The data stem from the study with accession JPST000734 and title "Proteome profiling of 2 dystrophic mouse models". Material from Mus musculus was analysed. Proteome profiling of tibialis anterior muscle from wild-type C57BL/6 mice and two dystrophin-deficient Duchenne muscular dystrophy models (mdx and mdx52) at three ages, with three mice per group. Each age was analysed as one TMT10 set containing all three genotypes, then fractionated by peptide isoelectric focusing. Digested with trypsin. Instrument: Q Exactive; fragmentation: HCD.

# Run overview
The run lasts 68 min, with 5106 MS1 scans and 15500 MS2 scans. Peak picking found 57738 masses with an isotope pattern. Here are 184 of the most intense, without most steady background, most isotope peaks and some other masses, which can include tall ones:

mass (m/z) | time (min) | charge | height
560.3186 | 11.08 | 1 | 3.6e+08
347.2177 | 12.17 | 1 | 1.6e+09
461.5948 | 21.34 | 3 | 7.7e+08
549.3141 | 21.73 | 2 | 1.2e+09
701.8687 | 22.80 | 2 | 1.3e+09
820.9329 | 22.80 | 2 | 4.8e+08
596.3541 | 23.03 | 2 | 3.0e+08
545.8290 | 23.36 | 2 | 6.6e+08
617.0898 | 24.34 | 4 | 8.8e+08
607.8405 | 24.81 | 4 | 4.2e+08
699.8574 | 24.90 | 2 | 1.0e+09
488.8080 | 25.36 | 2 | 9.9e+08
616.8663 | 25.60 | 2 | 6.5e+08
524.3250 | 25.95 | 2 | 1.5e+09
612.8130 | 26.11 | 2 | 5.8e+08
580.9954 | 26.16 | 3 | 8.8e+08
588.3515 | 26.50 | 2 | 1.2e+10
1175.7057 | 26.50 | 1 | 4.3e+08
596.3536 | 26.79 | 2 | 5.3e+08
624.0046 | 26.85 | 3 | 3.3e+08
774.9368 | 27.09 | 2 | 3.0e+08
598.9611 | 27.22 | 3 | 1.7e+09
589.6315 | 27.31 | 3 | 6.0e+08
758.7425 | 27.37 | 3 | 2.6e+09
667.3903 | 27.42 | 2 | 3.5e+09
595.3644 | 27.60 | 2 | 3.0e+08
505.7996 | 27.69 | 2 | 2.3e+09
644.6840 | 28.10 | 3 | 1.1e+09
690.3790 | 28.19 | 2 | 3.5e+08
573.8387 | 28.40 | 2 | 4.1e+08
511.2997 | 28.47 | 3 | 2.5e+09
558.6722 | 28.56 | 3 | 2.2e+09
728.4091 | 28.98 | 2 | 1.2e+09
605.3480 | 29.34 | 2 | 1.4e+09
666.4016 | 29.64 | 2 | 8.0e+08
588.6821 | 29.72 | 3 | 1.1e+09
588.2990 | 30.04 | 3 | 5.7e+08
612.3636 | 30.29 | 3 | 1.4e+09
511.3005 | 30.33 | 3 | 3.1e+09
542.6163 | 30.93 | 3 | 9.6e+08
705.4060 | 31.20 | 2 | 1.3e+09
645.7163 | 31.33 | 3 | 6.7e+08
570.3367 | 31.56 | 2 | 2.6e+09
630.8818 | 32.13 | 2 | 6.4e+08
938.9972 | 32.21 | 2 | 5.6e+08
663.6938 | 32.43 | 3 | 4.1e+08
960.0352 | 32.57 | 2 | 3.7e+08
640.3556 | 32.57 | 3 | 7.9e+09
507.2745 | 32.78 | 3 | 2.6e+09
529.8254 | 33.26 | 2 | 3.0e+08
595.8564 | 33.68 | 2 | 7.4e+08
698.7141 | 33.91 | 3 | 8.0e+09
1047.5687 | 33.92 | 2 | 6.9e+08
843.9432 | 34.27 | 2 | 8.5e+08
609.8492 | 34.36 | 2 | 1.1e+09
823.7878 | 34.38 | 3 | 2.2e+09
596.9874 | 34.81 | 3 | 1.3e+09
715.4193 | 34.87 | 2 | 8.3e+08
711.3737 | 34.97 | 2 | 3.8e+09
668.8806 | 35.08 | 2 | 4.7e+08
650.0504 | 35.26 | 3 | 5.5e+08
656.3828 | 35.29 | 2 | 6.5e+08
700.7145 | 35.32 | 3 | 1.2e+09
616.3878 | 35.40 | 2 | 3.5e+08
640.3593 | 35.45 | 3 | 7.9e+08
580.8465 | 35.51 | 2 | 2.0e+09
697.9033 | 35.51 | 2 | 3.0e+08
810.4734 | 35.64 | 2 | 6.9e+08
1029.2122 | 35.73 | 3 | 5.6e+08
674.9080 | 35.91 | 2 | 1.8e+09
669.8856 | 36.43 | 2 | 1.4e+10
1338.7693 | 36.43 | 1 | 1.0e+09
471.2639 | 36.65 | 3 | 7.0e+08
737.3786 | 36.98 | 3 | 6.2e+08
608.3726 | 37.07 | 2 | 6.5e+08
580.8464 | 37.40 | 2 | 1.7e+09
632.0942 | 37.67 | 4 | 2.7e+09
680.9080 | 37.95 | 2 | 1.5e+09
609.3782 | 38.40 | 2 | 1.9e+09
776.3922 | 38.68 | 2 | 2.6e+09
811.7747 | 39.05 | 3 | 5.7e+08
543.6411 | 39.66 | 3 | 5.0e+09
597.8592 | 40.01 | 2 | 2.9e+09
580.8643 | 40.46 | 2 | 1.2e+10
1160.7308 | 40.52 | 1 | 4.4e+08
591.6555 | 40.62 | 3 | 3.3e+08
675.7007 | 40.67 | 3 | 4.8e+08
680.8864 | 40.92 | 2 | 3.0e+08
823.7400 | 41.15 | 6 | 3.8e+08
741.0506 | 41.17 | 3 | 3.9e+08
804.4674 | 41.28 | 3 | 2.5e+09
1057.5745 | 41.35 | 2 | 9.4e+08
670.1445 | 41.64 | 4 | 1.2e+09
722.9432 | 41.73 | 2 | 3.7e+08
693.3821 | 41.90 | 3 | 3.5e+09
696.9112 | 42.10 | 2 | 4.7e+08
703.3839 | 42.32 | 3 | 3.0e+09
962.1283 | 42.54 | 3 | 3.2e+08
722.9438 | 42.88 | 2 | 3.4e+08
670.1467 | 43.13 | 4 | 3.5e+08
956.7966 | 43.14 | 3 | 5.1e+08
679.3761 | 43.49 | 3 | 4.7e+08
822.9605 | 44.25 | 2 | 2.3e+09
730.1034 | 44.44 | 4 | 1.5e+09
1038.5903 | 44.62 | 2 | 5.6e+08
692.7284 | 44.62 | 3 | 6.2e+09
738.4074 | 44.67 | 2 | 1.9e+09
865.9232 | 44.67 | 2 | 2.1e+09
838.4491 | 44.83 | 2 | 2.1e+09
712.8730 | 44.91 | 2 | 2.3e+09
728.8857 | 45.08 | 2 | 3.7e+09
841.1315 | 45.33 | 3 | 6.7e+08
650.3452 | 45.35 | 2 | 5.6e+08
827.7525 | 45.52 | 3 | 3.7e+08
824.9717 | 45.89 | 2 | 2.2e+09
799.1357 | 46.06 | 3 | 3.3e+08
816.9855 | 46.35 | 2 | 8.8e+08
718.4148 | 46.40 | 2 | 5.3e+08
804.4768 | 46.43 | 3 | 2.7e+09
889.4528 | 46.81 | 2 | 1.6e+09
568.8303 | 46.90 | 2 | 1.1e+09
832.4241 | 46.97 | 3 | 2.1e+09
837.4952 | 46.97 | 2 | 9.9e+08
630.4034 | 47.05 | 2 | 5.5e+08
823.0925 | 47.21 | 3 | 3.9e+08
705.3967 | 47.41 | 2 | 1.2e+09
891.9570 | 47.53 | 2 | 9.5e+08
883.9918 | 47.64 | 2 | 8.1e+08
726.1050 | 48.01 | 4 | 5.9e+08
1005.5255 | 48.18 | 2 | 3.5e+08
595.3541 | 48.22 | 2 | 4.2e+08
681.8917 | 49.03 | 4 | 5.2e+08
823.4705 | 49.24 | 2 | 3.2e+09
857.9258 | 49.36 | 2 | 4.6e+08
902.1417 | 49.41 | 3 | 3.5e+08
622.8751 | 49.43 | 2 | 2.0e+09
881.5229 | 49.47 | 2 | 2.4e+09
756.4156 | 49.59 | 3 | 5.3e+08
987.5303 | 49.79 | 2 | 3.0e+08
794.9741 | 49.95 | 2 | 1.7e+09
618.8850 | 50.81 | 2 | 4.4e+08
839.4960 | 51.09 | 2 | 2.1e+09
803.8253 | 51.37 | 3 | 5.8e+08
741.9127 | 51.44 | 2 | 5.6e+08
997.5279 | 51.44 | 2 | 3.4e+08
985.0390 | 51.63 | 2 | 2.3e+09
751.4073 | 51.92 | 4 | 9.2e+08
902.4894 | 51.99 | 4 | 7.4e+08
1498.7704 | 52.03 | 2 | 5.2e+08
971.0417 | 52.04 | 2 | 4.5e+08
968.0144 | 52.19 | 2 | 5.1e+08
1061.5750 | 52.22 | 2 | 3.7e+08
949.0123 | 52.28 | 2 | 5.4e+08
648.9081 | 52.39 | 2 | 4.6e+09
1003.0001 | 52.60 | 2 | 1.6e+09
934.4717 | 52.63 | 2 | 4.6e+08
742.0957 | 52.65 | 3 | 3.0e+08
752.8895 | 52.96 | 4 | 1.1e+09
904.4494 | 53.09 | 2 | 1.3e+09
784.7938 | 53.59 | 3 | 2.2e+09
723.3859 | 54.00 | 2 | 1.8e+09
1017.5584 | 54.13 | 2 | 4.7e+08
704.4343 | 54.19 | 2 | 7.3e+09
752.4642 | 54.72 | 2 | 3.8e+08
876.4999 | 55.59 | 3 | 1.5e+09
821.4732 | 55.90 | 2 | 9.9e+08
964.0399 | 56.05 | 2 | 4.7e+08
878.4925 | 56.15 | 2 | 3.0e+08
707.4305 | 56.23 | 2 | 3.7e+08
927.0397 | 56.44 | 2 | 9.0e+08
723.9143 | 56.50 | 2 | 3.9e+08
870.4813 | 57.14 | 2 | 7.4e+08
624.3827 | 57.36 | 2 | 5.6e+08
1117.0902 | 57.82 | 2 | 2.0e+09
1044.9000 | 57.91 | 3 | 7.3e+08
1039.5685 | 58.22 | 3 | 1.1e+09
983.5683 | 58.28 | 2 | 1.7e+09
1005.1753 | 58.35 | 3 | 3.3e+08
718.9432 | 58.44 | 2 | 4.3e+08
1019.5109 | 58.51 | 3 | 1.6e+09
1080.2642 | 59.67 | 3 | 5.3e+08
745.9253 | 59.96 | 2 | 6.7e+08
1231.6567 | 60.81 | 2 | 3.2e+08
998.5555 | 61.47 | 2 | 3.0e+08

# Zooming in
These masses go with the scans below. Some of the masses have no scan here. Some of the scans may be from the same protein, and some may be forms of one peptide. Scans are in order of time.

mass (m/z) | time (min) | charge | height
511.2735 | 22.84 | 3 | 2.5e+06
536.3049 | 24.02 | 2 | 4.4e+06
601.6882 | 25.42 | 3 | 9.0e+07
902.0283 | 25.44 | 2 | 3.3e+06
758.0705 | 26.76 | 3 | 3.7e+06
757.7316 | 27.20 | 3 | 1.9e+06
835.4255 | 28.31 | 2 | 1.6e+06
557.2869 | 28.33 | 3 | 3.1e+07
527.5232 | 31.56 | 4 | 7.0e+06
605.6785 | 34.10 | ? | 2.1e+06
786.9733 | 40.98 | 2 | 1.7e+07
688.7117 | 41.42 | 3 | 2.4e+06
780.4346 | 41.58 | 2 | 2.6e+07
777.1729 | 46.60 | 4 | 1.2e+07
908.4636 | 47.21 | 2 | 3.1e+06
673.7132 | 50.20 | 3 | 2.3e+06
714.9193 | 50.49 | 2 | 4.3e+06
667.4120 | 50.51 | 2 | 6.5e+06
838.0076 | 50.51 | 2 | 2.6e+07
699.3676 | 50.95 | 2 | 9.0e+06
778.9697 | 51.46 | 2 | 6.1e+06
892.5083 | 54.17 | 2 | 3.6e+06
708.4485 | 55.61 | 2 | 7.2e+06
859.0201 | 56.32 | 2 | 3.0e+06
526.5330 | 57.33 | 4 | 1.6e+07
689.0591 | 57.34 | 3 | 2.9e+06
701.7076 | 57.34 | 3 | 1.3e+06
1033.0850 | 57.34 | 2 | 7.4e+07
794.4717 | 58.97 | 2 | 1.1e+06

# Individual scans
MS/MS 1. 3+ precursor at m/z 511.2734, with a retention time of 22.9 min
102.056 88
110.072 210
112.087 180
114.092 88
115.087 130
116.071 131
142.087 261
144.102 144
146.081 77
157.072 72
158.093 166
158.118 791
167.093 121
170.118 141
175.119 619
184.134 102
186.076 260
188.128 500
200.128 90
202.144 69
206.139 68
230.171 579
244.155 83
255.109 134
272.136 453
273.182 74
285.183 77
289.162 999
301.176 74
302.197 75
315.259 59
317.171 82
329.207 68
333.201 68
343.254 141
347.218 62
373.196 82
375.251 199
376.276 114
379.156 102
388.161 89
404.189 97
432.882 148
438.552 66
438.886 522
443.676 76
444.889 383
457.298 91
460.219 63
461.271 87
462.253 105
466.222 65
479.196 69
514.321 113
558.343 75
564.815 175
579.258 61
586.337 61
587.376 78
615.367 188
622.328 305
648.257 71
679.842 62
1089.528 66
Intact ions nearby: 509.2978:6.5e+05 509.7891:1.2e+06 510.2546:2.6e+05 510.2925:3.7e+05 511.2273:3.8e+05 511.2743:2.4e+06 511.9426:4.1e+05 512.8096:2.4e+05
Assigned peaks: 102.056 -> Imm-E | 112.087 -> Imm-R-NH3 | 158.093 -> y1-NH3 | 175.119 -> y1 | 230.171 -> intact tag | 272.136 -> y2-NH3 | 289.162 -> y2 | 315.259 -> a1 | 343.254 -> b1 | 404.189 -> y3 | 457.298 -> b2 | 514.321 -> b3 | 564.815 -> b8²⁺ | 587.376 -> a4 | 615.367 -> b4 | 622.328 -> b9²⁺ | 648.257 -> y5
Best candidate: [TMT6plex]-LNGTLREDDNR (almost certain, 99%)

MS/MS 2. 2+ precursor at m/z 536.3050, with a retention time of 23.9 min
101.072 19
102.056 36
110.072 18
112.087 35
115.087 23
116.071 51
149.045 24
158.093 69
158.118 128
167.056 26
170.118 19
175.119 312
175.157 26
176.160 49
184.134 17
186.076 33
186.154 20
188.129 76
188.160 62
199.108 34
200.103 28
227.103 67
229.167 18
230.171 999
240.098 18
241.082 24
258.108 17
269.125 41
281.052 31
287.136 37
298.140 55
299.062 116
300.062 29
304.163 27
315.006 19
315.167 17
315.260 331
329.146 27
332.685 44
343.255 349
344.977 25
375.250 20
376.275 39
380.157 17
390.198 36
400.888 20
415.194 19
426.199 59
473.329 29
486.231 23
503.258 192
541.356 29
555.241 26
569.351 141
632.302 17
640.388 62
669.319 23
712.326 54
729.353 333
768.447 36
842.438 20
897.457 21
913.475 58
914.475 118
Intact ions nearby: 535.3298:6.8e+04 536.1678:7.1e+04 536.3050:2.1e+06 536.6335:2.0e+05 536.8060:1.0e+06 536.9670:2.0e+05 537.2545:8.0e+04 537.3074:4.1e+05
Assigned peaks: 101.072 -> Imm-Q | 102.056 -> Imm-E | 112.087 -> Imm-R-NH3 | 158.093 -> y1-NH3 | 175.119 -> y1 | 199.108 -> int(PE-CO) | 200.103 -> int(AQ) | 227.103 -> int(PE) | 230.171 -> intact tag | 240.098 -> int(QE-H2O) | 258.108 -> int(QE) | 287.136 -> y2-NH3 | 298.140 -> int(PEA) | 304.163 -> y2 | 315.260 -> a1 | 329.146 -> int(EAQ) | 343.255 -> b1 | 415.194 -> y3-NH3 | 426.199 -> int(PEAQ) | 486.231 -> y4-NH3 | 503.258 -> y4 | 541.356 -> a3 | 555.241 -> int(PEAQE) | 569.351 -> b3 | 632.302 -> y5 | 640.388 -> b4 | 712.326 -> y6-NH3 | 729.353 -> y6 | 768.447 -> b5
Best candidate: [TMT6plex]-IPEAQER (almost certain, 99%)

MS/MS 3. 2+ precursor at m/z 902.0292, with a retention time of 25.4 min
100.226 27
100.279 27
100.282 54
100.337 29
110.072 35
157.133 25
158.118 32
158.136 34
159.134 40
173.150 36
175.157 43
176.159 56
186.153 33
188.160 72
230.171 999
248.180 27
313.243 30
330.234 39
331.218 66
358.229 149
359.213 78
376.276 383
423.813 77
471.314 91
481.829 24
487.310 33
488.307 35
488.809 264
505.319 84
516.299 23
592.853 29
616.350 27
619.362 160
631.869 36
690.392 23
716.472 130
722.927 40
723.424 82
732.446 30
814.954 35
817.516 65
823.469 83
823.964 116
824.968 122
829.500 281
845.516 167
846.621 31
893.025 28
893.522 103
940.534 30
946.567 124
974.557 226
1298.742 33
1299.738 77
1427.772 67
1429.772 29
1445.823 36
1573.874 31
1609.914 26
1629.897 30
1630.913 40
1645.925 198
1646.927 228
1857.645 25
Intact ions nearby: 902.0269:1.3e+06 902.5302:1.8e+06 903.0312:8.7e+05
Assigned peaks: 230.171 -> intact tag | 331.218 -> a1 | 359.213 -> b1 | 376.276 -> y1 | 487.310 -> y2-H2O | 505.319 -> y2 | 592.853 -> b6²⁺ | 616.350 -> int(K[TMT6plex]EE) | 619.362 -> y3 | 716.472 -> b2 | 722.927 -> y8²⁺ | 732.446 -> y4 | 817.516 -> a3 | 829.500 -> y5 | 845.516 -> b3 | 893.025 -> prec-H2O²⁺ | 893.522 -> prec-NH3²⁺ | 940.534 -> y6-H2O | 946.567 -> a4 | 974.557 -> b4 | 1298.742 -> b7 | 1427.772 -> b8
Best candidate: [TMT6plex]-EK[TMT6plex]EEPLNEK[TMT6plex] (almost certain, 99%)

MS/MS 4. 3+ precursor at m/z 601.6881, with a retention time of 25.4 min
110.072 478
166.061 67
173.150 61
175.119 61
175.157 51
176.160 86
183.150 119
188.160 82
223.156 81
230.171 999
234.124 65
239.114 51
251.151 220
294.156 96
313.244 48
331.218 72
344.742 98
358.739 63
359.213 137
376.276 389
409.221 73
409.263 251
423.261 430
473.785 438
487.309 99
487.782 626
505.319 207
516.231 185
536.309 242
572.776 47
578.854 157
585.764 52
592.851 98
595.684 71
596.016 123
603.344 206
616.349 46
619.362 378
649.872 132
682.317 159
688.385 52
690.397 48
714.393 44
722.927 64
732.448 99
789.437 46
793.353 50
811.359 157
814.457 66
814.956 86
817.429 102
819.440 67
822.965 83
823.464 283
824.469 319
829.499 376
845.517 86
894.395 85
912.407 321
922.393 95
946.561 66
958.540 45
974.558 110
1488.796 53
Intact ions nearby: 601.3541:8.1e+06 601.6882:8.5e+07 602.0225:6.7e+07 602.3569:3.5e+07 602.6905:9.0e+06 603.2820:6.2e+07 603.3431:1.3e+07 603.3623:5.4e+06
The same neutral mass as scan 3, in a different charge state and at about the same time. Recurring here: that scan's b4, b6²⁺, y1, y2, y3, y4, y5 and y8²⁺.
Assigned peaks: 230.171 -> intact tag | 331.218 -> a1 | 358.739 -> b2²⁺ | 359.213 -> b1 | 376.276 -> y1 | 423.261 -> b3²⁺ | 487.309 -> y2-H2O | 487.782 -> b4²⁺ | 505.319 -> y2 | 536.309 -> b5²⁺ | 592.851 -> b6²⁺ | 595.684 -> prec-H2O³⁺ | 596.016 -> prec-NH3³⁺ | 616.349 -> int(K[TMT6plex]EE) | 619.362 -> y3 | 649.872 -> b7²⁺ | 714.393 -> b8²⁺ | 722.927 -> y8²⁺ | 732.448 -> y4 | 829.499 -> y5 | 845.517 -> b3 | 946.561 -> a4 | 958.540 -> y6 | 974.558 -> b4
Best candidate: [TMT6plex]-EK[TMT6plex]EEPLNEK[TMT6plex] (almost certain, 99%)

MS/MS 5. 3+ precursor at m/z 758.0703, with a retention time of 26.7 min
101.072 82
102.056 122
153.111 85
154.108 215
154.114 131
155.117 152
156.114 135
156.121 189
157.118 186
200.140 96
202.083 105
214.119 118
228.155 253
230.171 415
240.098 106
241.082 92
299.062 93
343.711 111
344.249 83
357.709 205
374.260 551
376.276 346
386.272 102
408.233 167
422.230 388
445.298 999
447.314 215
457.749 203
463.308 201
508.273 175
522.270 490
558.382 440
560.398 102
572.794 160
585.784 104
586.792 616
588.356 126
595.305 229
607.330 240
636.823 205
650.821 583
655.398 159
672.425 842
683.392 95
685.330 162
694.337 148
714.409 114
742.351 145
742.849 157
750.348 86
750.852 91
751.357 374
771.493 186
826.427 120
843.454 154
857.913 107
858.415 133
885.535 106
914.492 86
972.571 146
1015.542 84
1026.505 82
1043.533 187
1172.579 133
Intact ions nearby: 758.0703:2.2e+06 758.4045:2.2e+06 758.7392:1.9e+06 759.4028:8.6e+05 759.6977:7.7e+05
Assigned peaks: -
Best candidate: unidentified

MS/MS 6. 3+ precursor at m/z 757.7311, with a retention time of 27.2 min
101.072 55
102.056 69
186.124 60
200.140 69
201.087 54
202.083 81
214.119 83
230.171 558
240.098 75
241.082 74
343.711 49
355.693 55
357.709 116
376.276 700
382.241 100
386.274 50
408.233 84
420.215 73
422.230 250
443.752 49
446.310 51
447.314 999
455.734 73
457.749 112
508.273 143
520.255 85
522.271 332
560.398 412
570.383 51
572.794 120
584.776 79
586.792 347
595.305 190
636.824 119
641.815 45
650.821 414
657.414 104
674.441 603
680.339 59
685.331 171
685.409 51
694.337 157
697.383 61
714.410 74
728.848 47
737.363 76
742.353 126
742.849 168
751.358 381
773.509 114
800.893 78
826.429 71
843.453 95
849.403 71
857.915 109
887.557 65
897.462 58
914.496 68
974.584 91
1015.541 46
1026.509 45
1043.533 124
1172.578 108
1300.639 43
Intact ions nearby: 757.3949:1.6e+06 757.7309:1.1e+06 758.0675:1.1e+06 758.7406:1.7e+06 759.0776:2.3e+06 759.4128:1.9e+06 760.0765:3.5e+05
Assigned peaks: 101.072 -> Imm-Q | 102.056 -> Imm-E | 230.171 -> intact tag | 357.709 -> b4²⁺ | 376.276 -> y1 | 386.274 -> b1 | 422.230 -> b5²⁺ | 457.749 -> b6²⁺ | 697.383 -> b4-NH3 | 714.410 -> b4 | 826.429 -> b5-NH3 | 843.453 -> b5 | 897.462 -> b6-NH3 | 914.496 -> b6
Best candidate: [TMT6plex]-RQAEEADEQAN[Deamidated]AHLTK[TMT6plex] at M+1 (less likely, 20%); else [TMT6plex]-RQAEEADEQ[Deamidated]ANAHLTK[TMT6plex] at M+1 (less likely, 10%); else anything else (more likely than not, 70%)

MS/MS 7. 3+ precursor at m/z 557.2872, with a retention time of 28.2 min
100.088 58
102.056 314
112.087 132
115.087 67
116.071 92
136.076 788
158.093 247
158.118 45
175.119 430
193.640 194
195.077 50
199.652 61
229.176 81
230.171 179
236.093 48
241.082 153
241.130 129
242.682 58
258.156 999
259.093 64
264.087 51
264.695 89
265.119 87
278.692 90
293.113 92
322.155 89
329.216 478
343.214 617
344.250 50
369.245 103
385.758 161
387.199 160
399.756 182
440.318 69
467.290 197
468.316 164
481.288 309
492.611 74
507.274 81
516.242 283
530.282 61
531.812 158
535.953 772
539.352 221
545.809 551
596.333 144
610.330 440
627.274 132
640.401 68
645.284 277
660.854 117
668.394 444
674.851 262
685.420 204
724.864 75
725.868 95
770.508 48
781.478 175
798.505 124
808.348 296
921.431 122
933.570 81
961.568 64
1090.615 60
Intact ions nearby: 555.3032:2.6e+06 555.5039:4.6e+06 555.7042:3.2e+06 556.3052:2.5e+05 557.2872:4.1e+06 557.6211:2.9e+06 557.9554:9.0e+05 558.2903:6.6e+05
Assigned peaks: 102.056 -> Imm-E | 112.087 -> Imm-R-NH3 | 136.076 -> Imm-Y | 158.093 -> y1-NH3 | 175.119 -> y1 | 193.640 -> b1²⁺ | 230.171 -> intact tag | 241.082 -> int(EE-H2O) | 258.156 -> y2-CH4SO | 259.093 -> int(EE) | 265.119 -> int(YE-CO) | 278.692 -> b3²⁺ | 293.113 -> int(YE) | 322.155 -> y2 | 343.214 -> b4²⁺ | 387.199 -> y3-CH4SO | 399.756 -> b5²⁺ | 468.316 -> b2-NH3 | 481.288 -> b6²⁺ | 516.242 -> y4-CH4SO | 535.953 -> prec-CH4SO³⁺ | 539.352 -> b3-NH3 | 545.809 -> b7²⁺ | 610.330 -> b8²⁺ | 645.284 -> y5-CH4SO | 668.394 -> b4-NH3 | 674.851 -> b9²⁺ | 685.420 -> b4 | 770.508 -> a5 | 781.478 -> b5-NH3 | 798.505 -> b5 | 808.348 -> y6-CH4SO | 921.431 -> y7-CH4SO | 933.570 -> a6 | 961.568 -> b6 | 1090.615 -> b7
Best candidate: [TMT6plex]-RVAELYEEEM[Oxidation]R (almost certain, 99%)

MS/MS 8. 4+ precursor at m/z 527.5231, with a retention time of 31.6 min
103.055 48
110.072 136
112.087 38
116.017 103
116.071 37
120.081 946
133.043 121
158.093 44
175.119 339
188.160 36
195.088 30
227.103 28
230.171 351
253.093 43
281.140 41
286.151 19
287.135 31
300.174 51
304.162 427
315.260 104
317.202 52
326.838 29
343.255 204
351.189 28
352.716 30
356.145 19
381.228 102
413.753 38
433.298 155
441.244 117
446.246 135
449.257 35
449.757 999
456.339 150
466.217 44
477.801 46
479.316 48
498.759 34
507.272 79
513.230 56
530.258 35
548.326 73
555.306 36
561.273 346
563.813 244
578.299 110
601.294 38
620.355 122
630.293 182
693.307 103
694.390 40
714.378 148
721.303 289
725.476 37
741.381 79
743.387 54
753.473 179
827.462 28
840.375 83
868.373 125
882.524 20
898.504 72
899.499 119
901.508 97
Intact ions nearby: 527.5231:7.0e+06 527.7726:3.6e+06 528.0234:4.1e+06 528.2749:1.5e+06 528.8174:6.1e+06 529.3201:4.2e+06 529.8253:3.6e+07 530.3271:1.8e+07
Assigned peaks: 110.072 -> Imm-H | 112.087 -> Imm-R-NH3 | 120.081 -> Imm-F | 133.043 -> Imm-C(cam) | 195.088 -> int(HG) | 230.171 -> intact tag | 253.093 -> int(DH) | 300.174 -> y6³⁺ | 317.202 -> b1 | 351.189 -> int(HGR) | 352.716 -> y4²⁺ | 381.228 -> y5²⁺ | 433.298 -> y2 | 441.244 -> y6-NH3²⁺ | 446.246 -> b2 | 449.757 -> y6²⁺ | 466.217 -> int(DHGR) | 498.759 -> y7-NH3²⁺ | 507.272 -> y7²⁺ | 548.326 -> y3 | 561.273 -> b3 | 563.813 -> y8²⁺ | 620.355 -> y9²⁺ | 693.307 -> a4 | 721.303 -> b4 | 840.375 -> a5 | 868.373 -> b5 | 898.504 -> y6
Best candidate: [TMT6plex]-SEDC[Carbamidomethyl]FILDHGRDGK[TMT6plex] (almost certain, 99%)

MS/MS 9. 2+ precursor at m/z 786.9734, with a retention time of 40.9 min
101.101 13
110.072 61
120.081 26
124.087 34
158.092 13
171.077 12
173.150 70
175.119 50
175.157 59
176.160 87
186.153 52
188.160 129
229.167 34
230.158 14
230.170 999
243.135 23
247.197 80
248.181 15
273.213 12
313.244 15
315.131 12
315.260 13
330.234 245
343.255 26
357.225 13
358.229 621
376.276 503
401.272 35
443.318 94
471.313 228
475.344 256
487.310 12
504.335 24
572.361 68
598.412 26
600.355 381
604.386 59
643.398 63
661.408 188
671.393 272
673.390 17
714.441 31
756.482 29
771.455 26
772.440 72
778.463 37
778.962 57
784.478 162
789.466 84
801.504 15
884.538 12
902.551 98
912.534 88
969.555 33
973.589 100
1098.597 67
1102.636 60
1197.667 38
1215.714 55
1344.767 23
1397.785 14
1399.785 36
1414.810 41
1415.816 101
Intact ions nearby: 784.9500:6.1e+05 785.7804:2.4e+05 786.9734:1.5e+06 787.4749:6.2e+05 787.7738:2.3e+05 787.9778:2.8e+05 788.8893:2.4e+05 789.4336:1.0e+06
Assigned peaks: 230.170 -> intact tag | 243.135 -> int(IE) | 315.131 -> int(QGE) | 330.234 -> a1 | 358.229 -> b1 | 376.276 -> y1 | 443.318 -> a2 | 471.313 -> b2 | 475.344 -> y2 | 572.361 -> a3 | 600.355 -> b3 | 604.386 -> y3 | 643.398 -> y4-H2O | 661.408 -> y4 | 671.393 -> b4 | 756.482 -> a5 | 771.455 -> y5-H2O | 772.440 -> y5-NH3 | 778.463 -> prec-NH3²⁺ | 778.962 -> prec-NH3²⁺ 13C | 784.478 -> b5 | 789.466 -> y5 | 884.538 -> y6-H2O | 902.551 -> y6 | 912.534 -> b6 | 969.555 -> b7 | 973.589 -> y7 | 1098.597 -> b8 | 1102.636 -> y8 | 1197.667 -> b9 | 1215.714 -> y9
Best candidate: [TMT6plex]-QIEALQGEVK[TMT6plex] (almost certain, 99%)

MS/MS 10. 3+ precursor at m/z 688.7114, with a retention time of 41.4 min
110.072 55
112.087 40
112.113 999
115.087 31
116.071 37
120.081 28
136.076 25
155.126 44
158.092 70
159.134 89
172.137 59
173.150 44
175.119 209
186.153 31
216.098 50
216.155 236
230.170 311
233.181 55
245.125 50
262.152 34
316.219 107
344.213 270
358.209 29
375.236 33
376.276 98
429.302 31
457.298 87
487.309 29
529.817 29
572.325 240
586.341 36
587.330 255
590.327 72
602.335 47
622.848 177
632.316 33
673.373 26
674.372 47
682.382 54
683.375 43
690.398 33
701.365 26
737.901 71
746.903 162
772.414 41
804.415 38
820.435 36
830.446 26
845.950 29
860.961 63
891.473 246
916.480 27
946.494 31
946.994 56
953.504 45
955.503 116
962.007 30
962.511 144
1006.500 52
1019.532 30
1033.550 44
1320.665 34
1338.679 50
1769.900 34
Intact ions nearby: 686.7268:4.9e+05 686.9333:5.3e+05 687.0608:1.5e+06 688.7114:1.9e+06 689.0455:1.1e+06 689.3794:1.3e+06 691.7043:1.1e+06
Assigned peaks: 112.087 -> Imm-R-NH3 | 158.092 -> y1-NH3 | 175.119 -> y1 | 230.170 -> intact tag | 245.125 -> y2-NH3 | 262.152 -> y2 | 358.209 -> y3-NH3 | 375.236 -> y3 | 529.817 -> b5²⁺ | 586.341 -> b3 | 587.330 -> b6²⁺ | 590.327 -> y5 | 622.848 -> b7²⁺ | 673.373 -> y10-H2O²⁺ | 682.382 -> y10²⁺ | 701.365 -> b4 | 737.901 -> b9²⁺ | 772.414 -> b10-H2O²⁺ | 820.435 -> y7 | 891.473 -> y8 | 1006.500 -> y9
Best candidate: [TMT6plex]-QLDDK[TMT6plex]DAMVSQLSR (more likely than not, 75%); else anything else (less likely, 25%)

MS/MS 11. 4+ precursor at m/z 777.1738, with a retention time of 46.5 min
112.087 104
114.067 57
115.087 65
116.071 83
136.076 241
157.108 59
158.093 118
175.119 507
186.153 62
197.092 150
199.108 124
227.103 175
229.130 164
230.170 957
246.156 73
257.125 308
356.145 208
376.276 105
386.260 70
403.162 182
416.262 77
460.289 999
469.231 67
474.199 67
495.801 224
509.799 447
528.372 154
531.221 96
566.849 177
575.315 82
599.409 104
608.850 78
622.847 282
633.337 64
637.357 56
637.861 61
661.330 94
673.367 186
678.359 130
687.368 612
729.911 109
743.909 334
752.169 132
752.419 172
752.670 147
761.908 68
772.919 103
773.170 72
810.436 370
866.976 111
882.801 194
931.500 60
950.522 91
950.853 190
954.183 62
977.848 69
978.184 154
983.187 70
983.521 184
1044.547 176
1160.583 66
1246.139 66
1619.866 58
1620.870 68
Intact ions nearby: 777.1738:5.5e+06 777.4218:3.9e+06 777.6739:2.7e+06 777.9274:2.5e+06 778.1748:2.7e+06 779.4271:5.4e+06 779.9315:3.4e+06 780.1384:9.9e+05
Assigned peaks: 112.087 -> Imm-R-NH3 | 136.076 -> Imm-Y | 157.108 -> y1-H2O | 158.093 -> y1-NH3 | 175.119 -> y1 | 199.108 -> int(PT) | 227.103 -> int(PE) | 229.130 -> y2-NH3 | 230.170 -> intact tag | 246.156 -> y2 | 356.145 -> int(PEE) | 460.289 -> y4 | 469.231 -> int(PEEL) | 509.799 -> b6²⁺ | 566.849 -> y8²⁺ | 575.315 -> y5 | 622.847 -> b8²⁺ | 678.359 -> b9-H2O²⁺ | 687.368 -> b9²⁺ | 743.909 -> b10²⁺ | 761.908 -> y11²⁺ | 772.919 -> prec-NH3⁴⁺ | 773.170 -> prec-NH3⁴⁺ 13C | 810.436 -> y12²⁺ | 866.976 -> y13²⁺ | 882.801 -> b18³⁺ | 931.500 -> y14²⁺ | 954.183 -> b20³⁺ | 1044.547 -> y16²⁺ | 1619.866 -> y12 | 1620.870 -> y12 13C
Best candidate: [TMT6plex]-RYAGLK[Succinyl]PEELPTC[Carbamidomethyl]ESLK[TMT6plex]DTIAR (less likely, 30%); else anything else (more likely than not, 70%)

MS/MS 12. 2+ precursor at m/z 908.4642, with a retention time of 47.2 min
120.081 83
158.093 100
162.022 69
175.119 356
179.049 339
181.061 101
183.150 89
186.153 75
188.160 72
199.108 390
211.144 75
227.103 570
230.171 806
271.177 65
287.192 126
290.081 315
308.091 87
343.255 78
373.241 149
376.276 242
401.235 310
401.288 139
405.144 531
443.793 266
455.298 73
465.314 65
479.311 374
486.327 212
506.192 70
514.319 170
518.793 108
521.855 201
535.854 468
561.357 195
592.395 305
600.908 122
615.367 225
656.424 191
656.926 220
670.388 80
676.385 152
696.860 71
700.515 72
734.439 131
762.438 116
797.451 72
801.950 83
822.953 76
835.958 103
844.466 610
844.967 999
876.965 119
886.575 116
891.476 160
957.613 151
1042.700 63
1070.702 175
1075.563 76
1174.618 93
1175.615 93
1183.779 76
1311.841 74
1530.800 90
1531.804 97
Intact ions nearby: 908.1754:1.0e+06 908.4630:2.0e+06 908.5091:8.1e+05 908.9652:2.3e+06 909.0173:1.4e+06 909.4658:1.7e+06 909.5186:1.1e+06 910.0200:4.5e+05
Assigned peaks: 120.081 -> Imm-F | 158.093 -> y1-NH3 | 175.119 -> y1 | 230.171 -> intact tag | 271.177 -> y2-NH3 | 287.192 -> b1 | 373.241 -> a2 | 401.235 -> b2 | 401.288 -> y3 | 486.327 -> a3 | 514.319 -> b3 | 615.367 -> b4 | 734.439 -> a5 | 762.438 -> b5 | 891.476 -> b6 | 1075.563 -> b8-CH4SO
Best candidate: [TMT6plex]-GNITFETM[Oxidation]M[Oxidation]EILR (almost certain, 99%)

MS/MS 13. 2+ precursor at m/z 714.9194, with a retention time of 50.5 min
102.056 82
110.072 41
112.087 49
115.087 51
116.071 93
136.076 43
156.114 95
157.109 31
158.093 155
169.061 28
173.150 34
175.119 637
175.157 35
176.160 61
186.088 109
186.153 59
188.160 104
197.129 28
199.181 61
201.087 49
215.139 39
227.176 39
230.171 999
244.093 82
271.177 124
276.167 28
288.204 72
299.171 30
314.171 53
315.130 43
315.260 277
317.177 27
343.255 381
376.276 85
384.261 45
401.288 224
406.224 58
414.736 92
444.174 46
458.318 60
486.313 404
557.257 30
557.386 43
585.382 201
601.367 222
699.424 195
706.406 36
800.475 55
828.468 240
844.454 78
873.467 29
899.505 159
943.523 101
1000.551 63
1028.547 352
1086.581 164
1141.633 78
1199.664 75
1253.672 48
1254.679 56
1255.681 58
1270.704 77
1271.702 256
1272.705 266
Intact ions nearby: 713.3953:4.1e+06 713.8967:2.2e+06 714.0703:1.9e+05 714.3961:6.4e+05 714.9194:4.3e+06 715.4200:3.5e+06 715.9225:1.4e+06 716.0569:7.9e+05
Assigned peaks: 102.056 -> Imm-E | 112.087 -> Imm-R-NH3 | 157.109 -> y1-H2O | 158.093 -> y1-NH3 | 175.119 -> y1 | 199.181 -> int(LL-CO) | 201.087 -> int(EA) | 227.176 -> int(LL) | 230.171 -> intact tag | 244.093 -> int(NE) | 271.177 -> y2-NH3 | 288.204 -> y2 | 314.171 -> int(AEL) | 315.130 -> int(NEA) | 315.260 -> a1 | 343.255 -> b1 | 384.261 -> y3-NH3 | 401.288 -> y3 | 444.174 -> int(NEAE) | 458.318 -> a2 | 486.313 -> b2 | 557.386 -> a3 | 585.382 -> b3 | 601.367 -> y5 | 699.424 -> b4 | 706.406 -> prec-NH3²⁺ | 800.475 -> a5 | 828.468 -> b5 | 844.454 -> y7 | 899.505 -> b6 | 943.523 -> y8 | 1000.551 -> a7 | 1028.547 -> b7 | 1086.581 -> y9 | 1141.633 -> b8
Best candidate: [TMT6plex]-LE[Methyl]VNEAELLR (highly likely, 90%)

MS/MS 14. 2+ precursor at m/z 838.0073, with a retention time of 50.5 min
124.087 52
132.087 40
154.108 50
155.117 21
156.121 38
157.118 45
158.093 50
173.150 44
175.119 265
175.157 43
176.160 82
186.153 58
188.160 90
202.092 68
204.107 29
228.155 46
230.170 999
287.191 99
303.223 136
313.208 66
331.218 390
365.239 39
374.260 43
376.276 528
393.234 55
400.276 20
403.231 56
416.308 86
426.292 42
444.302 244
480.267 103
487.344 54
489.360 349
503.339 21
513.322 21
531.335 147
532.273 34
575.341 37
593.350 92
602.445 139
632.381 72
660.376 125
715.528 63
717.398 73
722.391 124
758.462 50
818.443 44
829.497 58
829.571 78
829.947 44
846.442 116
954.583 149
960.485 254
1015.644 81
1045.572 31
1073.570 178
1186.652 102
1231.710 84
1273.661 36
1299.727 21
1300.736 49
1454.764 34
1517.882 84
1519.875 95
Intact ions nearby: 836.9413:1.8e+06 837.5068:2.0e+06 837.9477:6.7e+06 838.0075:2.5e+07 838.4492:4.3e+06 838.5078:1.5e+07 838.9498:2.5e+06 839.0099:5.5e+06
Assigned peaks: 230.170 -> intact tag | 303.223 -> a1 | 331.218 -> b1 | 376.276 -> y1 | 416.308 -> a2 | 426.292 -> b2-H2O | 444.302 -> b2 | 489.360 -> y2 | 503.339 -> a3 | 513.322 -> b3-H2O | 531.335 -> b3 | 602.445 -> y3 | 632.381 -> a4 | 660.376 -> b4 | 715.528 -> y4 | 717.398 -> b5 | 818.443 -> a6 | 829.497 -> prec-NH3²⁺ | 829.571 -> y5 | 846.442 -> b6 | 960.485 -> b7 | 1015.644 -> y7 | 1045.572 -> a8 | 1073.570 -> b8 | 1186.652 -> b9 | 1231.710 -> y9 | 1299.727 -> b10
Best candidate: [TMT6plex]-TISEGENLLLK[TMT6plex] (almost certain, 99%)

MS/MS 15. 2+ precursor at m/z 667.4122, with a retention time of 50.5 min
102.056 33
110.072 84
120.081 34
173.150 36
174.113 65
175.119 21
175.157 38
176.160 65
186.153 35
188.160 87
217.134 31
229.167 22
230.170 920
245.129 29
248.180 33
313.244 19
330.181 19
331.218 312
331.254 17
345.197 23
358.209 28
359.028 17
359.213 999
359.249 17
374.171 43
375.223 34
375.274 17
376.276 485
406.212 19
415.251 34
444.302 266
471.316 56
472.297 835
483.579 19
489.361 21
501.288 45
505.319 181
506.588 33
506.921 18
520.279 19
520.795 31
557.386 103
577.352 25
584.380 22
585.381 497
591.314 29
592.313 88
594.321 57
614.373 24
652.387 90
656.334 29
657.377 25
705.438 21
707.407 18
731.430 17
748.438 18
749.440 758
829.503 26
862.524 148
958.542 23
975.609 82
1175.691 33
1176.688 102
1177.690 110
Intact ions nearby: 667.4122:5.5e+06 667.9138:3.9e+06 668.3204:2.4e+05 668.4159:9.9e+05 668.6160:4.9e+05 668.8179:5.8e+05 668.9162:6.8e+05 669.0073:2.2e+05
Assigned peaks: 102.056 -> Imm-E | 120.081 -> Imm-F | 217.134 -> int(PF-CO) | 230.170 -> intact tag | 245.129 -> int(PF) | 331.218 -> a1 | 359.213 -> b1 | 359.249 -> y1-NH3 | 374.171 -> int(PFE) | 375.223 -> y4²⁺ | 376.276 -> y1 | 444.302 -> a2 | 472.297 -> b2 | 505.319 -> y2 | 557.386 -> a3 | 585.381 -> b3 | 652.387 -> y3 | 731.430 -> y4-H2O | 749.440 -> y4 | 829.503 -> b5 | 862.524 -> y5 | 958.542 -> b6 | 975.609 -> y6
Best candidate: [TMT6plex]-EILPFEK[TMT6plex] (almost certain, 99%)

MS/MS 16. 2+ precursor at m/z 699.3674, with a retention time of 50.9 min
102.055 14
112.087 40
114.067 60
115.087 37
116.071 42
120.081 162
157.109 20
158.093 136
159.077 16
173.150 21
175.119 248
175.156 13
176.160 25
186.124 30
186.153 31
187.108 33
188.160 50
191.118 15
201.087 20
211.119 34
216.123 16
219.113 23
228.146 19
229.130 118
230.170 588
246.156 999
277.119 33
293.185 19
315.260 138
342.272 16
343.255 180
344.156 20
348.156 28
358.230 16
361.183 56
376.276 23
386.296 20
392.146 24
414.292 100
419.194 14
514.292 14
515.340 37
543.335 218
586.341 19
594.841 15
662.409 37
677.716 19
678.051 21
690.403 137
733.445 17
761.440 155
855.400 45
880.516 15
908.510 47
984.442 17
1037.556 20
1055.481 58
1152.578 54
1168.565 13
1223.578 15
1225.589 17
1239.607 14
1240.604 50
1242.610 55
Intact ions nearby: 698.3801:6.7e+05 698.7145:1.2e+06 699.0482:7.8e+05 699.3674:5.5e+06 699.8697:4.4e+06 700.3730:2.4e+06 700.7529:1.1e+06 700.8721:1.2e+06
Assigned peaks: 102.055 -> Imm-E | 112.087 -> Imm-R-NH3 | 120.081 -> Imm-F | 157.109 -> y1-H2O | 158.093 -> y1-NH3 | 175.119 -> y1 | 191.118 -> int(FA-CO) | 201.087 -> int(AE) | 219.113 -> int(FA) | 228.146 -> y2-H2O | 229.130 -> y2-NH3 | 230.170 -> intact tag | 246.156 -> y2 | 277.119 -> int(EF) | 315.260 -> a1 | 343.255 -> b1 | 344.156 -> y3-NH3 | 348.156 -> int(AEF) | 361.183 -> y3 | 386.296 -> a2 | 392.146 -> int(FED) | 414.292 -> b2 | 419.194 -> int(AEFA) | 515.340 -> a3 | 543.335 -> b3 | 662.409 -> a4 | 690.403 -> b4 | 733.445 -> a5 | 761.440 -> b5 | 855.400 -> y7 | 880.516 -> a6 | 908.510 -> b6 | 984.442 -> y8 | 1037.556 -> b7 | 1055.481 -> y9 | 1152.578 -> b8
Best candidate: [TMT6plex]-IAEFAFEDAR (more likely than not, 75%); else anything else (less likely, 25%)

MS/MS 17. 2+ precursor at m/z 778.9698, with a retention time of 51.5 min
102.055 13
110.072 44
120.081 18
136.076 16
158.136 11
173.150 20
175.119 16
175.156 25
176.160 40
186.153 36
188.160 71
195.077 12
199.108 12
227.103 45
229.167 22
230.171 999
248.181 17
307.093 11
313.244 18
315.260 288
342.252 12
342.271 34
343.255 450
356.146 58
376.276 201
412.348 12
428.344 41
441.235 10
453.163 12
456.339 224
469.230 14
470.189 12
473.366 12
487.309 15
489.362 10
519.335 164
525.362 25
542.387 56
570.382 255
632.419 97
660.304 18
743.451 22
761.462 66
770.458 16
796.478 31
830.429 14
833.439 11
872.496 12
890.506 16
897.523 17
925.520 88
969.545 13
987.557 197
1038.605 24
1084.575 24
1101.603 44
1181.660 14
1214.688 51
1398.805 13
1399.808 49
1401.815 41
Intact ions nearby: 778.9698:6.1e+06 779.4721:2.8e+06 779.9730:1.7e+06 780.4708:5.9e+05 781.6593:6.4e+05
Assigned peaks: 102.055 -> Imm-E | 199.108 -> int(PE-CO) | 227.103 -> int(PE) | 230.171 -> intact tag | 315.260 -> a1 | 343.255 -> b1 | 356.146 -> int(PEE) | 376.276 -> y1 | 428.344 -> a2 | 456.339 -> b2 | 469.230 -> int(PEEI) | 470.189 -> int(NPEE) | 519.335 -> y2 | 542.387 -> a3 | 570.382 -> b3 | 632.419 -> y3 | 743.451 -> y4-H2O | 761.462 -> y4 | 770.458 -> prec-NH3²⁺ | 796.478 -> b5 | 872.496 -> y5-H2O | 890.506 -> y5 | 897.523 -> a6 | 925.520 -> b6 | 969.545 -> y6-H2O | 987.557 -> y6 | 1038.605 -> b7 | 1084.575 -> y7-NH3 | 1101.603 -> y7 | 1181.660 -> b8 | 1214.688 -> y8
Best candidate: [TMT6plex]-ILNPEEIE[Methyl]K[TMT6plex] (highly likely, 90%)

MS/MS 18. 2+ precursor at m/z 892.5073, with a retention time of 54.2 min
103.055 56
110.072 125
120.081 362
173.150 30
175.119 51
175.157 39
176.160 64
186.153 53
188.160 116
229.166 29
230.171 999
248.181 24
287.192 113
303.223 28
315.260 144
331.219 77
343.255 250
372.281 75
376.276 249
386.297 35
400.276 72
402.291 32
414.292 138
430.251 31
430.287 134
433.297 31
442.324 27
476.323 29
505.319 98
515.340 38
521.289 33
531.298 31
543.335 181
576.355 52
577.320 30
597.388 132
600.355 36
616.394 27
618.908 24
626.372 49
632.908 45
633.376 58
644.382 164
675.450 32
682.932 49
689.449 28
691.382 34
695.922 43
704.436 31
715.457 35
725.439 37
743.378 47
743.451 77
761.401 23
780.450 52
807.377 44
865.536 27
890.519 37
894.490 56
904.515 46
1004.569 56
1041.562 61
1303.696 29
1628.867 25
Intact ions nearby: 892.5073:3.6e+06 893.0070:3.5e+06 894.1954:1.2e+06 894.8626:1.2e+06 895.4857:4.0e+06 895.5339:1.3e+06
Assigned peaks: 120.081 -> Imm-F | 230.171 -> intact tag | 315.260 -> a1 | 343.255 -> b1 | 376.276 -> y1 | 386.297 -> a2 | 414.292 -> b2 | 505.319 -> y2 | 515.340 -> a3 | 543.335 -> b3 | 626.372 -> b4-H2O | 633.376 -> y3 | 644.382 -> b4 | 715.457 -> a5 | 725.439 -> b5-H2O | 743.451 -> b5 | 780.450 -> y4 | 890.519 -> b6 | 894.490 -> y5 | 1004.569 -> b7 | 1041.562 -> y6
Best candidate: [TMT6plex]-LAETVFNFQEK[TMT6plex] (almost certain, 99%)

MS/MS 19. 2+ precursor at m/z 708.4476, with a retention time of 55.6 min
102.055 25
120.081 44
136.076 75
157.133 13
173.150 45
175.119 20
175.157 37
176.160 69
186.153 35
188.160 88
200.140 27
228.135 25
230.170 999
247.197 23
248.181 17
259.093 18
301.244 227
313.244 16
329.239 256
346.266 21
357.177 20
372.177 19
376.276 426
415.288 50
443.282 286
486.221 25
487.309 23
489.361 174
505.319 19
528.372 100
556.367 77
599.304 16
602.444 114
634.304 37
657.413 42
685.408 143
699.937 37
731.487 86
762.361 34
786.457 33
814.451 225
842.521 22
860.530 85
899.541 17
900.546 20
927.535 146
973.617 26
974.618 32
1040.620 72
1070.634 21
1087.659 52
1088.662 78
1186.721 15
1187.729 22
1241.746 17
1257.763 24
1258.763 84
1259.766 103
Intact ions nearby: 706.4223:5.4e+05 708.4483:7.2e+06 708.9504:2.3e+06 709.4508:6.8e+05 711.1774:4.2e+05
Assigned peaks: 102.055 -> Imm-E | 200.140 -> int(NI-CO) | 228.135 -> int(NI) | 230.170 -> intact tag | 259.093 -> int(EE) | 301.244 -> a1 | 329.239 -> b1 | 357.177 -> int(NIE) | 372.177 -> int(IEE) | 376.276 -> y1 | 415.288 -> a2 | 443.282 -> b2 | 486.221 -> int(NIEE) | 487.309 -> y6²⁺ | 489.361 -> y2 | 528.372 -> a3 | 556.367 -> b3 | 602.444 -> y3 | 657.413 -> a4 | 685.408 -> b4 | 699.937 -> prec-NH3²⁺ | 731.487 -> y4 | 786.457 -> a5 | 814.451 -> b5 | 842.521 -> y5-H2O | 860.530 -> y5 | 899.541 -> a6 | 927.535 -> b6 | 973.617 -> y6 | 1040.620 -> b7 | 1070.634 -> y7-NH3 | 1087.659 -> y7
Best candidate: [TMT6plex]-VNIEELLK[TMT6plex] (almost certain, 99%)

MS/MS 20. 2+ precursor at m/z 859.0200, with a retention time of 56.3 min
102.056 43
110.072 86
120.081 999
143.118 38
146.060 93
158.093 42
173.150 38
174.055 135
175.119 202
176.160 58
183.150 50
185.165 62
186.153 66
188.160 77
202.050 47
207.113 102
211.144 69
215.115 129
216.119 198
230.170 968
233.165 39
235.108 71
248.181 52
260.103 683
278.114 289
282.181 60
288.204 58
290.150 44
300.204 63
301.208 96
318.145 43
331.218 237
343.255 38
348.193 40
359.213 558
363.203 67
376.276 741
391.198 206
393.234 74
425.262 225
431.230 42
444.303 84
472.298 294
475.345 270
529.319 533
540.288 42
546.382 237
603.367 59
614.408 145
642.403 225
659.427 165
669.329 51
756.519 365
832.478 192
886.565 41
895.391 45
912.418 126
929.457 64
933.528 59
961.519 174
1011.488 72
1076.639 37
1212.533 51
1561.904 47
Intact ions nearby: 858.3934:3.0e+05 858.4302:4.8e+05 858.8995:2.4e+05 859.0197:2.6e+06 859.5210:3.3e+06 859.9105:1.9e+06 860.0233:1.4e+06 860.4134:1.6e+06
Assigned peaks: 102.056 -> Imm-E | 230.170 -> intact tag | 282.181 -> int(PLA) | 331.218 -> a1 | 359.213 -> b1 | 376.276 -> y1 | 444.303 -> a2 | 472.298 -> b2 | 475.345 -> y2 | 529.319 -> b3 | 546.382 -> y3 | 614.408 -> a4 | 642.403 -> b4 | 756.519 -> y5 | 832.478 -> b5 | 933.528 -> a6 | 961.519 -> b6
Best candidate: [TMT6plex]-ELGIW[Trp->Kynurenin]EPLAVK[TMT6plex] (highly likely, 90%)

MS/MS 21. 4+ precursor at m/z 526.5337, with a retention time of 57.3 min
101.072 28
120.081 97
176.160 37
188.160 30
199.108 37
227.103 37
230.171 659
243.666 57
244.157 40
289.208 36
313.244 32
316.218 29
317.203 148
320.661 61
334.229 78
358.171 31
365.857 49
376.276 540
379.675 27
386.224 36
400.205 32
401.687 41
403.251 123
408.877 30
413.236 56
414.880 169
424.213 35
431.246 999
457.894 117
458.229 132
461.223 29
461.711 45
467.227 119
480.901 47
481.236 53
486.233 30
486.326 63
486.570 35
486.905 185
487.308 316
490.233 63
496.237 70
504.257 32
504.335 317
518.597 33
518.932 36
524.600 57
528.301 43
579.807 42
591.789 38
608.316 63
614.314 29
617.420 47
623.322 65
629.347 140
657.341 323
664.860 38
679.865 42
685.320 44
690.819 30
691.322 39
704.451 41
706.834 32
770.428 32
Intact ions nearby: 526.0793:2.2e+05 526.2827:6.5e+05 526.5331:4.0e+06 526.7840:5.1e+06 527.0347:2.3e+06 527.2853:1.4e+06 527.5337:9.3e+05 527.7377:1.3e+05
Assigned peaks: 101.072 -> Imm-Q | 120.081 -> Imm-F | 199.108 -> int(PE-CO) | 227.103 -> int(PE) | 230.171 -> intact tag | 244.157 -> y2-NH3²⁺ | 289.208 -> a1 | 317.203 -> b1 | 376.276 -> y1 | 403.251 -> a2 | 413.236 -> b2-H2O | 431.246 -> b2 | 486.326 -> y2-H2O | 487.308 -> y2-NH3 | 504.335 -> y2 | 528.301 -> b3 | 608.316 -> y8-NH3²⁺ | 617.420 -> y3 | 629.347 -> a4 | 657.341 -> b4 | 704.451 -> y4 | 770.428 -> b5
Best candidate: [TMT6plex]-SNPELTTLFESIQK[TMT6plex] plus a calcium ion in place of two protons (+37.947 Da), site not determined (highly likely, 90%)

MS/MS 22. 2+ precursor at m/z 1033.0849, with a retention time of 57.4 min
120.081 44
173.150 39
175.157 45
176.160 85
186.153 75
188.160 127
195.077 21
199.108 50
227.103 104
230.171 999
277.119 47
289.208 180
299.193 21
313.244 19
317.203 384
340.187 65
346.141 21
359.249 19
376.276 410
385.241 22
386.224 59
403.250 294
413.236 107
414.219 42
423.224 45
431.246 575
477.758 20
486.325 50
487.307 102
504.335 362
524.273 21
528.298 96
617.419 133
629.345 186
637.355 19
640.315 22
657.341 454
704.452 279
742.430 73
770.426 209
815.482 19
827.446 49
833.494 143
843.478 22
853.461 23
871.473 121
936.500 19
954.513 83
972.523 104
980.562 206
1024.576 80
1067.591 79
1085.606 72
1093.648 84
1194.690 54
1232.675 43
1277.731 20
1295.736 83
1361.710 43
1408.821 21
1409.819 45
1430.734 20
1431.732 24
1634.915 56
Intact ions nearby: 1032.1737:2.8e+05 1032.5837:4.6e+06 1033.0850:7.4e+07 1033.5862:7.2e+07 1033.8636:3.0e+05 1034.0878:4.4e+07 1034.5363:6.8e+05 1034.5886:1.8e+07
Compared with scan 21, this peptide measures about 37.95 Da lighter. The peaks in common include that scan's b2, b3, b4, b5, y1, y2, y3 and y4.
Assigned peaks: 120.081 -> Imm-F | 199.108 -> int(PE-CO) | 227.103 -> int(PE) | 230.171 -> intact tag | 277.119 -> int(FE) | 289.208 -> a1 | 317.203 -> b1 | 340.187 -> int(PEL) | 359.249 -> y1-NH3 | 376.276 -> y1 | 403.250 -> a2 | 413.236 -> b2-H2O | 414.219 -> b2-NH3 | 431.246 -> b2 | 486.325 -> y2-H2O | 487.307 -> y2-NH3 | 504.335 -> y2 | 528.298 -> b3 | 617.419 -> y3 | 629.345 -> a4 | 640.315 -> b4-NH3 | 657.341 -> b4 | 704.452 -> y4 | 742.430 -> a5 | 770.426 -> b5 | 815.482 -> y5-H2O | 833.494 -> y5 | 843.478 -> a6 | 853.461 -> b6-H2O | 871.473 -> b6 | 954.513 -> b7-H2O | 972.523 -> b7 | 980.562 -> y6 | 1024.576 -> prec-NH3²⁺ | 1067.591 -> b8-H2O | 1085.606 -> b8 | 1093.648 -> y7 | 1194.690 -> y8 | 1232.675 -> b9 | 1277.731 -> y9-H2O | 1295.736 -> y9 | 1361.710 -> b10 | 1408.821 -> y10 | 1430.734 -> b11-H2O | 1431.732 -> b11-NH3 | 1634.915 -> y12
Best candidate: [TMT6plex]-SNPELTTLFESIQK[TMT6plex] (almost certain, 99%)

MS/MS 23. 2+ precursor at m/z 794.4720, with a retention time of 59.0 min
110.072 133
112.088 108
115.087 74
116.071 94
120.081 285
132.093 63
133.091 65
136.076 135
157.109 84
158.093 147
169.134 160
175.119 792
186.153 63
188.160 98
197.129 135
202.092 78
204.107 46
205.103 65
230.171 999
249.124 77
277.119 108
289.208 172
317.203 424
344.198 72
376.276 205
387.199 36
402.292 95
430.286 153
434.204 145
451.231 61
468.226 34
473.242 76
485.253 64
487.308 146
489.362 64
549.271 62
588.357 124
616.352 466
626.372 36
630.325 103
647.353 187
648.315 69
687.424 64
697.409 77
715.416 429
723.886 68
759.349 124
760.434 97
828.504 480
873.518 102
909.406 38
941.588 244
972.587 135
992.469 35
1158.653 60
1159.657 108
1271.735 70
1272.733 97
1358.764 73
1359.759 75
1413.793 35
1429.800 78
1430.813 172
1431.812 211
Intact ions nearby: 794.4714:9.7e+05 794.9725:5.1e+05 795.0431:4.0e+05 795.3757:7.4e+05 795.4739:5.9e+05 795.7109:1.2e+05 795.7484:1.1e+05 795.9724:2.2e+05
Assigned peaks: 112.088 -> Imm-R-NH3 | 120.081 -> Imm-F | 157.109 -> y1-H2O | 158.093 -> y1-NH3 | 169.134 -> int(PV-CO) | 175.119 -> y1 | 197.129 -> int(PV) | 230.171 -> intact tag | 249.124 -> int(FE-CO) | 277.119 -> int(FE) | 289.208 -> a1 | 317.203 -> b1 | 344.198 -> int(PVF) | 402.292 -> a2 | 430.286 -> b2 | 434.204 -> y3-NH3 | 451.231 -> y3 | 473.242 -> int(PVFE) | 487.308 -> b3 | 588.357 -> a4 | 616.352 -> b4 | 630.325 -> y5-NH3 | 647.353 -> y5 | 687.424 -> a5 | 697.409 -> b5-H2O | 715.416 -> b5 | 760.434 -> y6 | 828.504 -> b6 | 873.518 -> y7 | 941.588 -> b7 | 972.587 -> y8 | 1158.653 -> y10 | 1271.735 -> y11 | 1272.733 -> y11 13C
Best candidate: [TMT6plex]-SLGEVLLPVFER (almost certain, 99%)

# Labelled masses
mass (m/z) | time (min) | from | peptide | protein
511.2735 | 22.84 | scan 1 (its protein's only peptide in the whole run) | [TMT6plex]-LNGTLREDDNR | Sf1 (rests on one peptide)
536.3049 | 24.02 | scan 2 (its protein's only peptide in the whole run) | [TMT6plex]-IPEAQER | Hmcn2 (rests on one peptide)
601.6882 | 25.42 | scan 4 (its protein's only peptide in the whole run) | [TMT6plex]-EK[TMT6plex]EEPLNEK[TMT6plex] | Afg3l2 (rests on one peptide)
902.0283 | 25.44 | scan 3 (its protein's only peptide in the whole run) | [TMT6plex]-EK[TMT6plex]EEPLNEK[TMT6plex] | Afg3l2 (rests on one peptide)
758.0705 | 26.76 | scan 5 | no label | -
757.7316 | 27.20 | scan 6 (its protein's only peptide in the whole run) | [TMT6plex]-RQAEEADEQAN[Deamidated]AHLTK[TMT6plex] at M+1 (only a guess) | Myh3, if the peptide is right (rests on one peptide)
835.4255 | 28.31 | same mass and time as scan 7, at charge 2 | [TMT6plex]-RVAELYEEEM[Oxidation]R | Des
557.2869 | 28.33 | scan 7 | [TMT6plex]-RVAELYEEEM[Oxidation]R | Des
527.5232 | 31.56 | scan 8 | [TMT6plex]-SEDC[Carbamidomethyl]FILDHGRDGK[TMT6plex] | Gsn
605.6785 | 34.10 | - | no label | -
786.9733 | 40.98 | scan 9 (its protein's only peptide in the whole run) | [TMT6plex]-QIEALQGEVK[TMT6plex] | Eea1 (rests on one peptide)
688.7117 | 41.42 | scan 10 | [TMT6plex]-QLDDK[TMT6plex]DAMVSQLSR (uncertain) | -
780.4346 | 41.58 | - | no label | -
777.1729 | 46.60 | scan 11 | [TMT6plex]-RYAGLK[Succinyl]PEELPTC[Carbamidomethyl]ESLK[TMT6plex]DTIAR (only a guess) | Pgam2, if the peptide is right
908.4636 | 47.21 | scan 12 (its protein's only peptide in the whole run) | [TMT6plex]-GNITFETM[Oxidation]M[Oxidation]EILR | Scrn3 (rests on one peptide)
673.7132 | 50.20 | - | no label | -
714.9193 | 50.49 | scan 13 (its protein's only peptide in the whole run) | [TMT6plex]-LE[Methyl]VNEAELLR | Cavin1 (rests on one peptide)
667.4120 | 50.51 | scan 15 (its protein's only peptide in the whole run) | [TMT6plex]-EILPFEK[TMT6plex] | Sltm (rests on one peptide)
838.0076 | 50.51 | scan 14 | [TMT6plex]-TISEGENLLLK[TMT6plex] | Dst
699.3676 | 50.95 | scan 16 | [TMT6plex]-IAEFAFEDAR (uncertain) | -
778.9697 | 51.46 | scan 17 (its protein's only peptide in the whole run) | [TMT6plex]-ILNPEEIE[Methyl]K[TMT6plex] | Psma7 (rests on one peptide)
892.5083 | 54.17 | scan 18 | [TMT6plex]-LAETVFNFQEK[TMT6plex] | Dync1h1
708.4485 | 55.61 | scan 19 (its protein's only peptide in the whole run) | [TMT6plex]-VNIEELLK[TMT6plex] | Ahctf1 (rests on one peptide)
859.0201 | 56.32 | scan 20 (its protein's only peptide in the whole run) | [TMT6plex]-ELGIW[Trp->Kynurenin]EPLAVK[TMT6plex] | Cct3 (rests on one peptide)
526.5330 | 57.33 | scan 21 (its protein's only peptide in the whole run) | [TMT6plex]-SNPELTTLFESIQK[TMT6plex] with a calcium ion in place of two protons (+37.947 Da); the site is not settled | Cand2 (rests on one peptide)
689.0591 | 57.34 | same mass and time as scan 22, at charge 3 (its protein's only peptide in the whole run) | [TMT6plex]-SNPELTTLFESIQK[TMT6plex] | Cand2 (rests on one peptide)
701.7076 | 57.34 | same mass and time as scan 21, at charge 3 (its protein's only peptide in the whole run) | [TMT6plex]-SNPELTTLFESIQK[TMT6plex] with a calcium ion in place of two protons (+37.947 Da) (unlocalised) | Cand2 (rests on one peptide)
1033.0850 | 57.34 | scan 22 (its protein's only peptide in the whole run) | [TMT6plex]-SNPELTTLFESIQK[TMT6plex] | Cand2 (rests on one peptide)
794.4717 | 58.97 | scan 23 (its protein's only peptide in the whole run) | [TMT6plex]-SLGEVLLPVFER | Plekhg5 (rests on one peptide)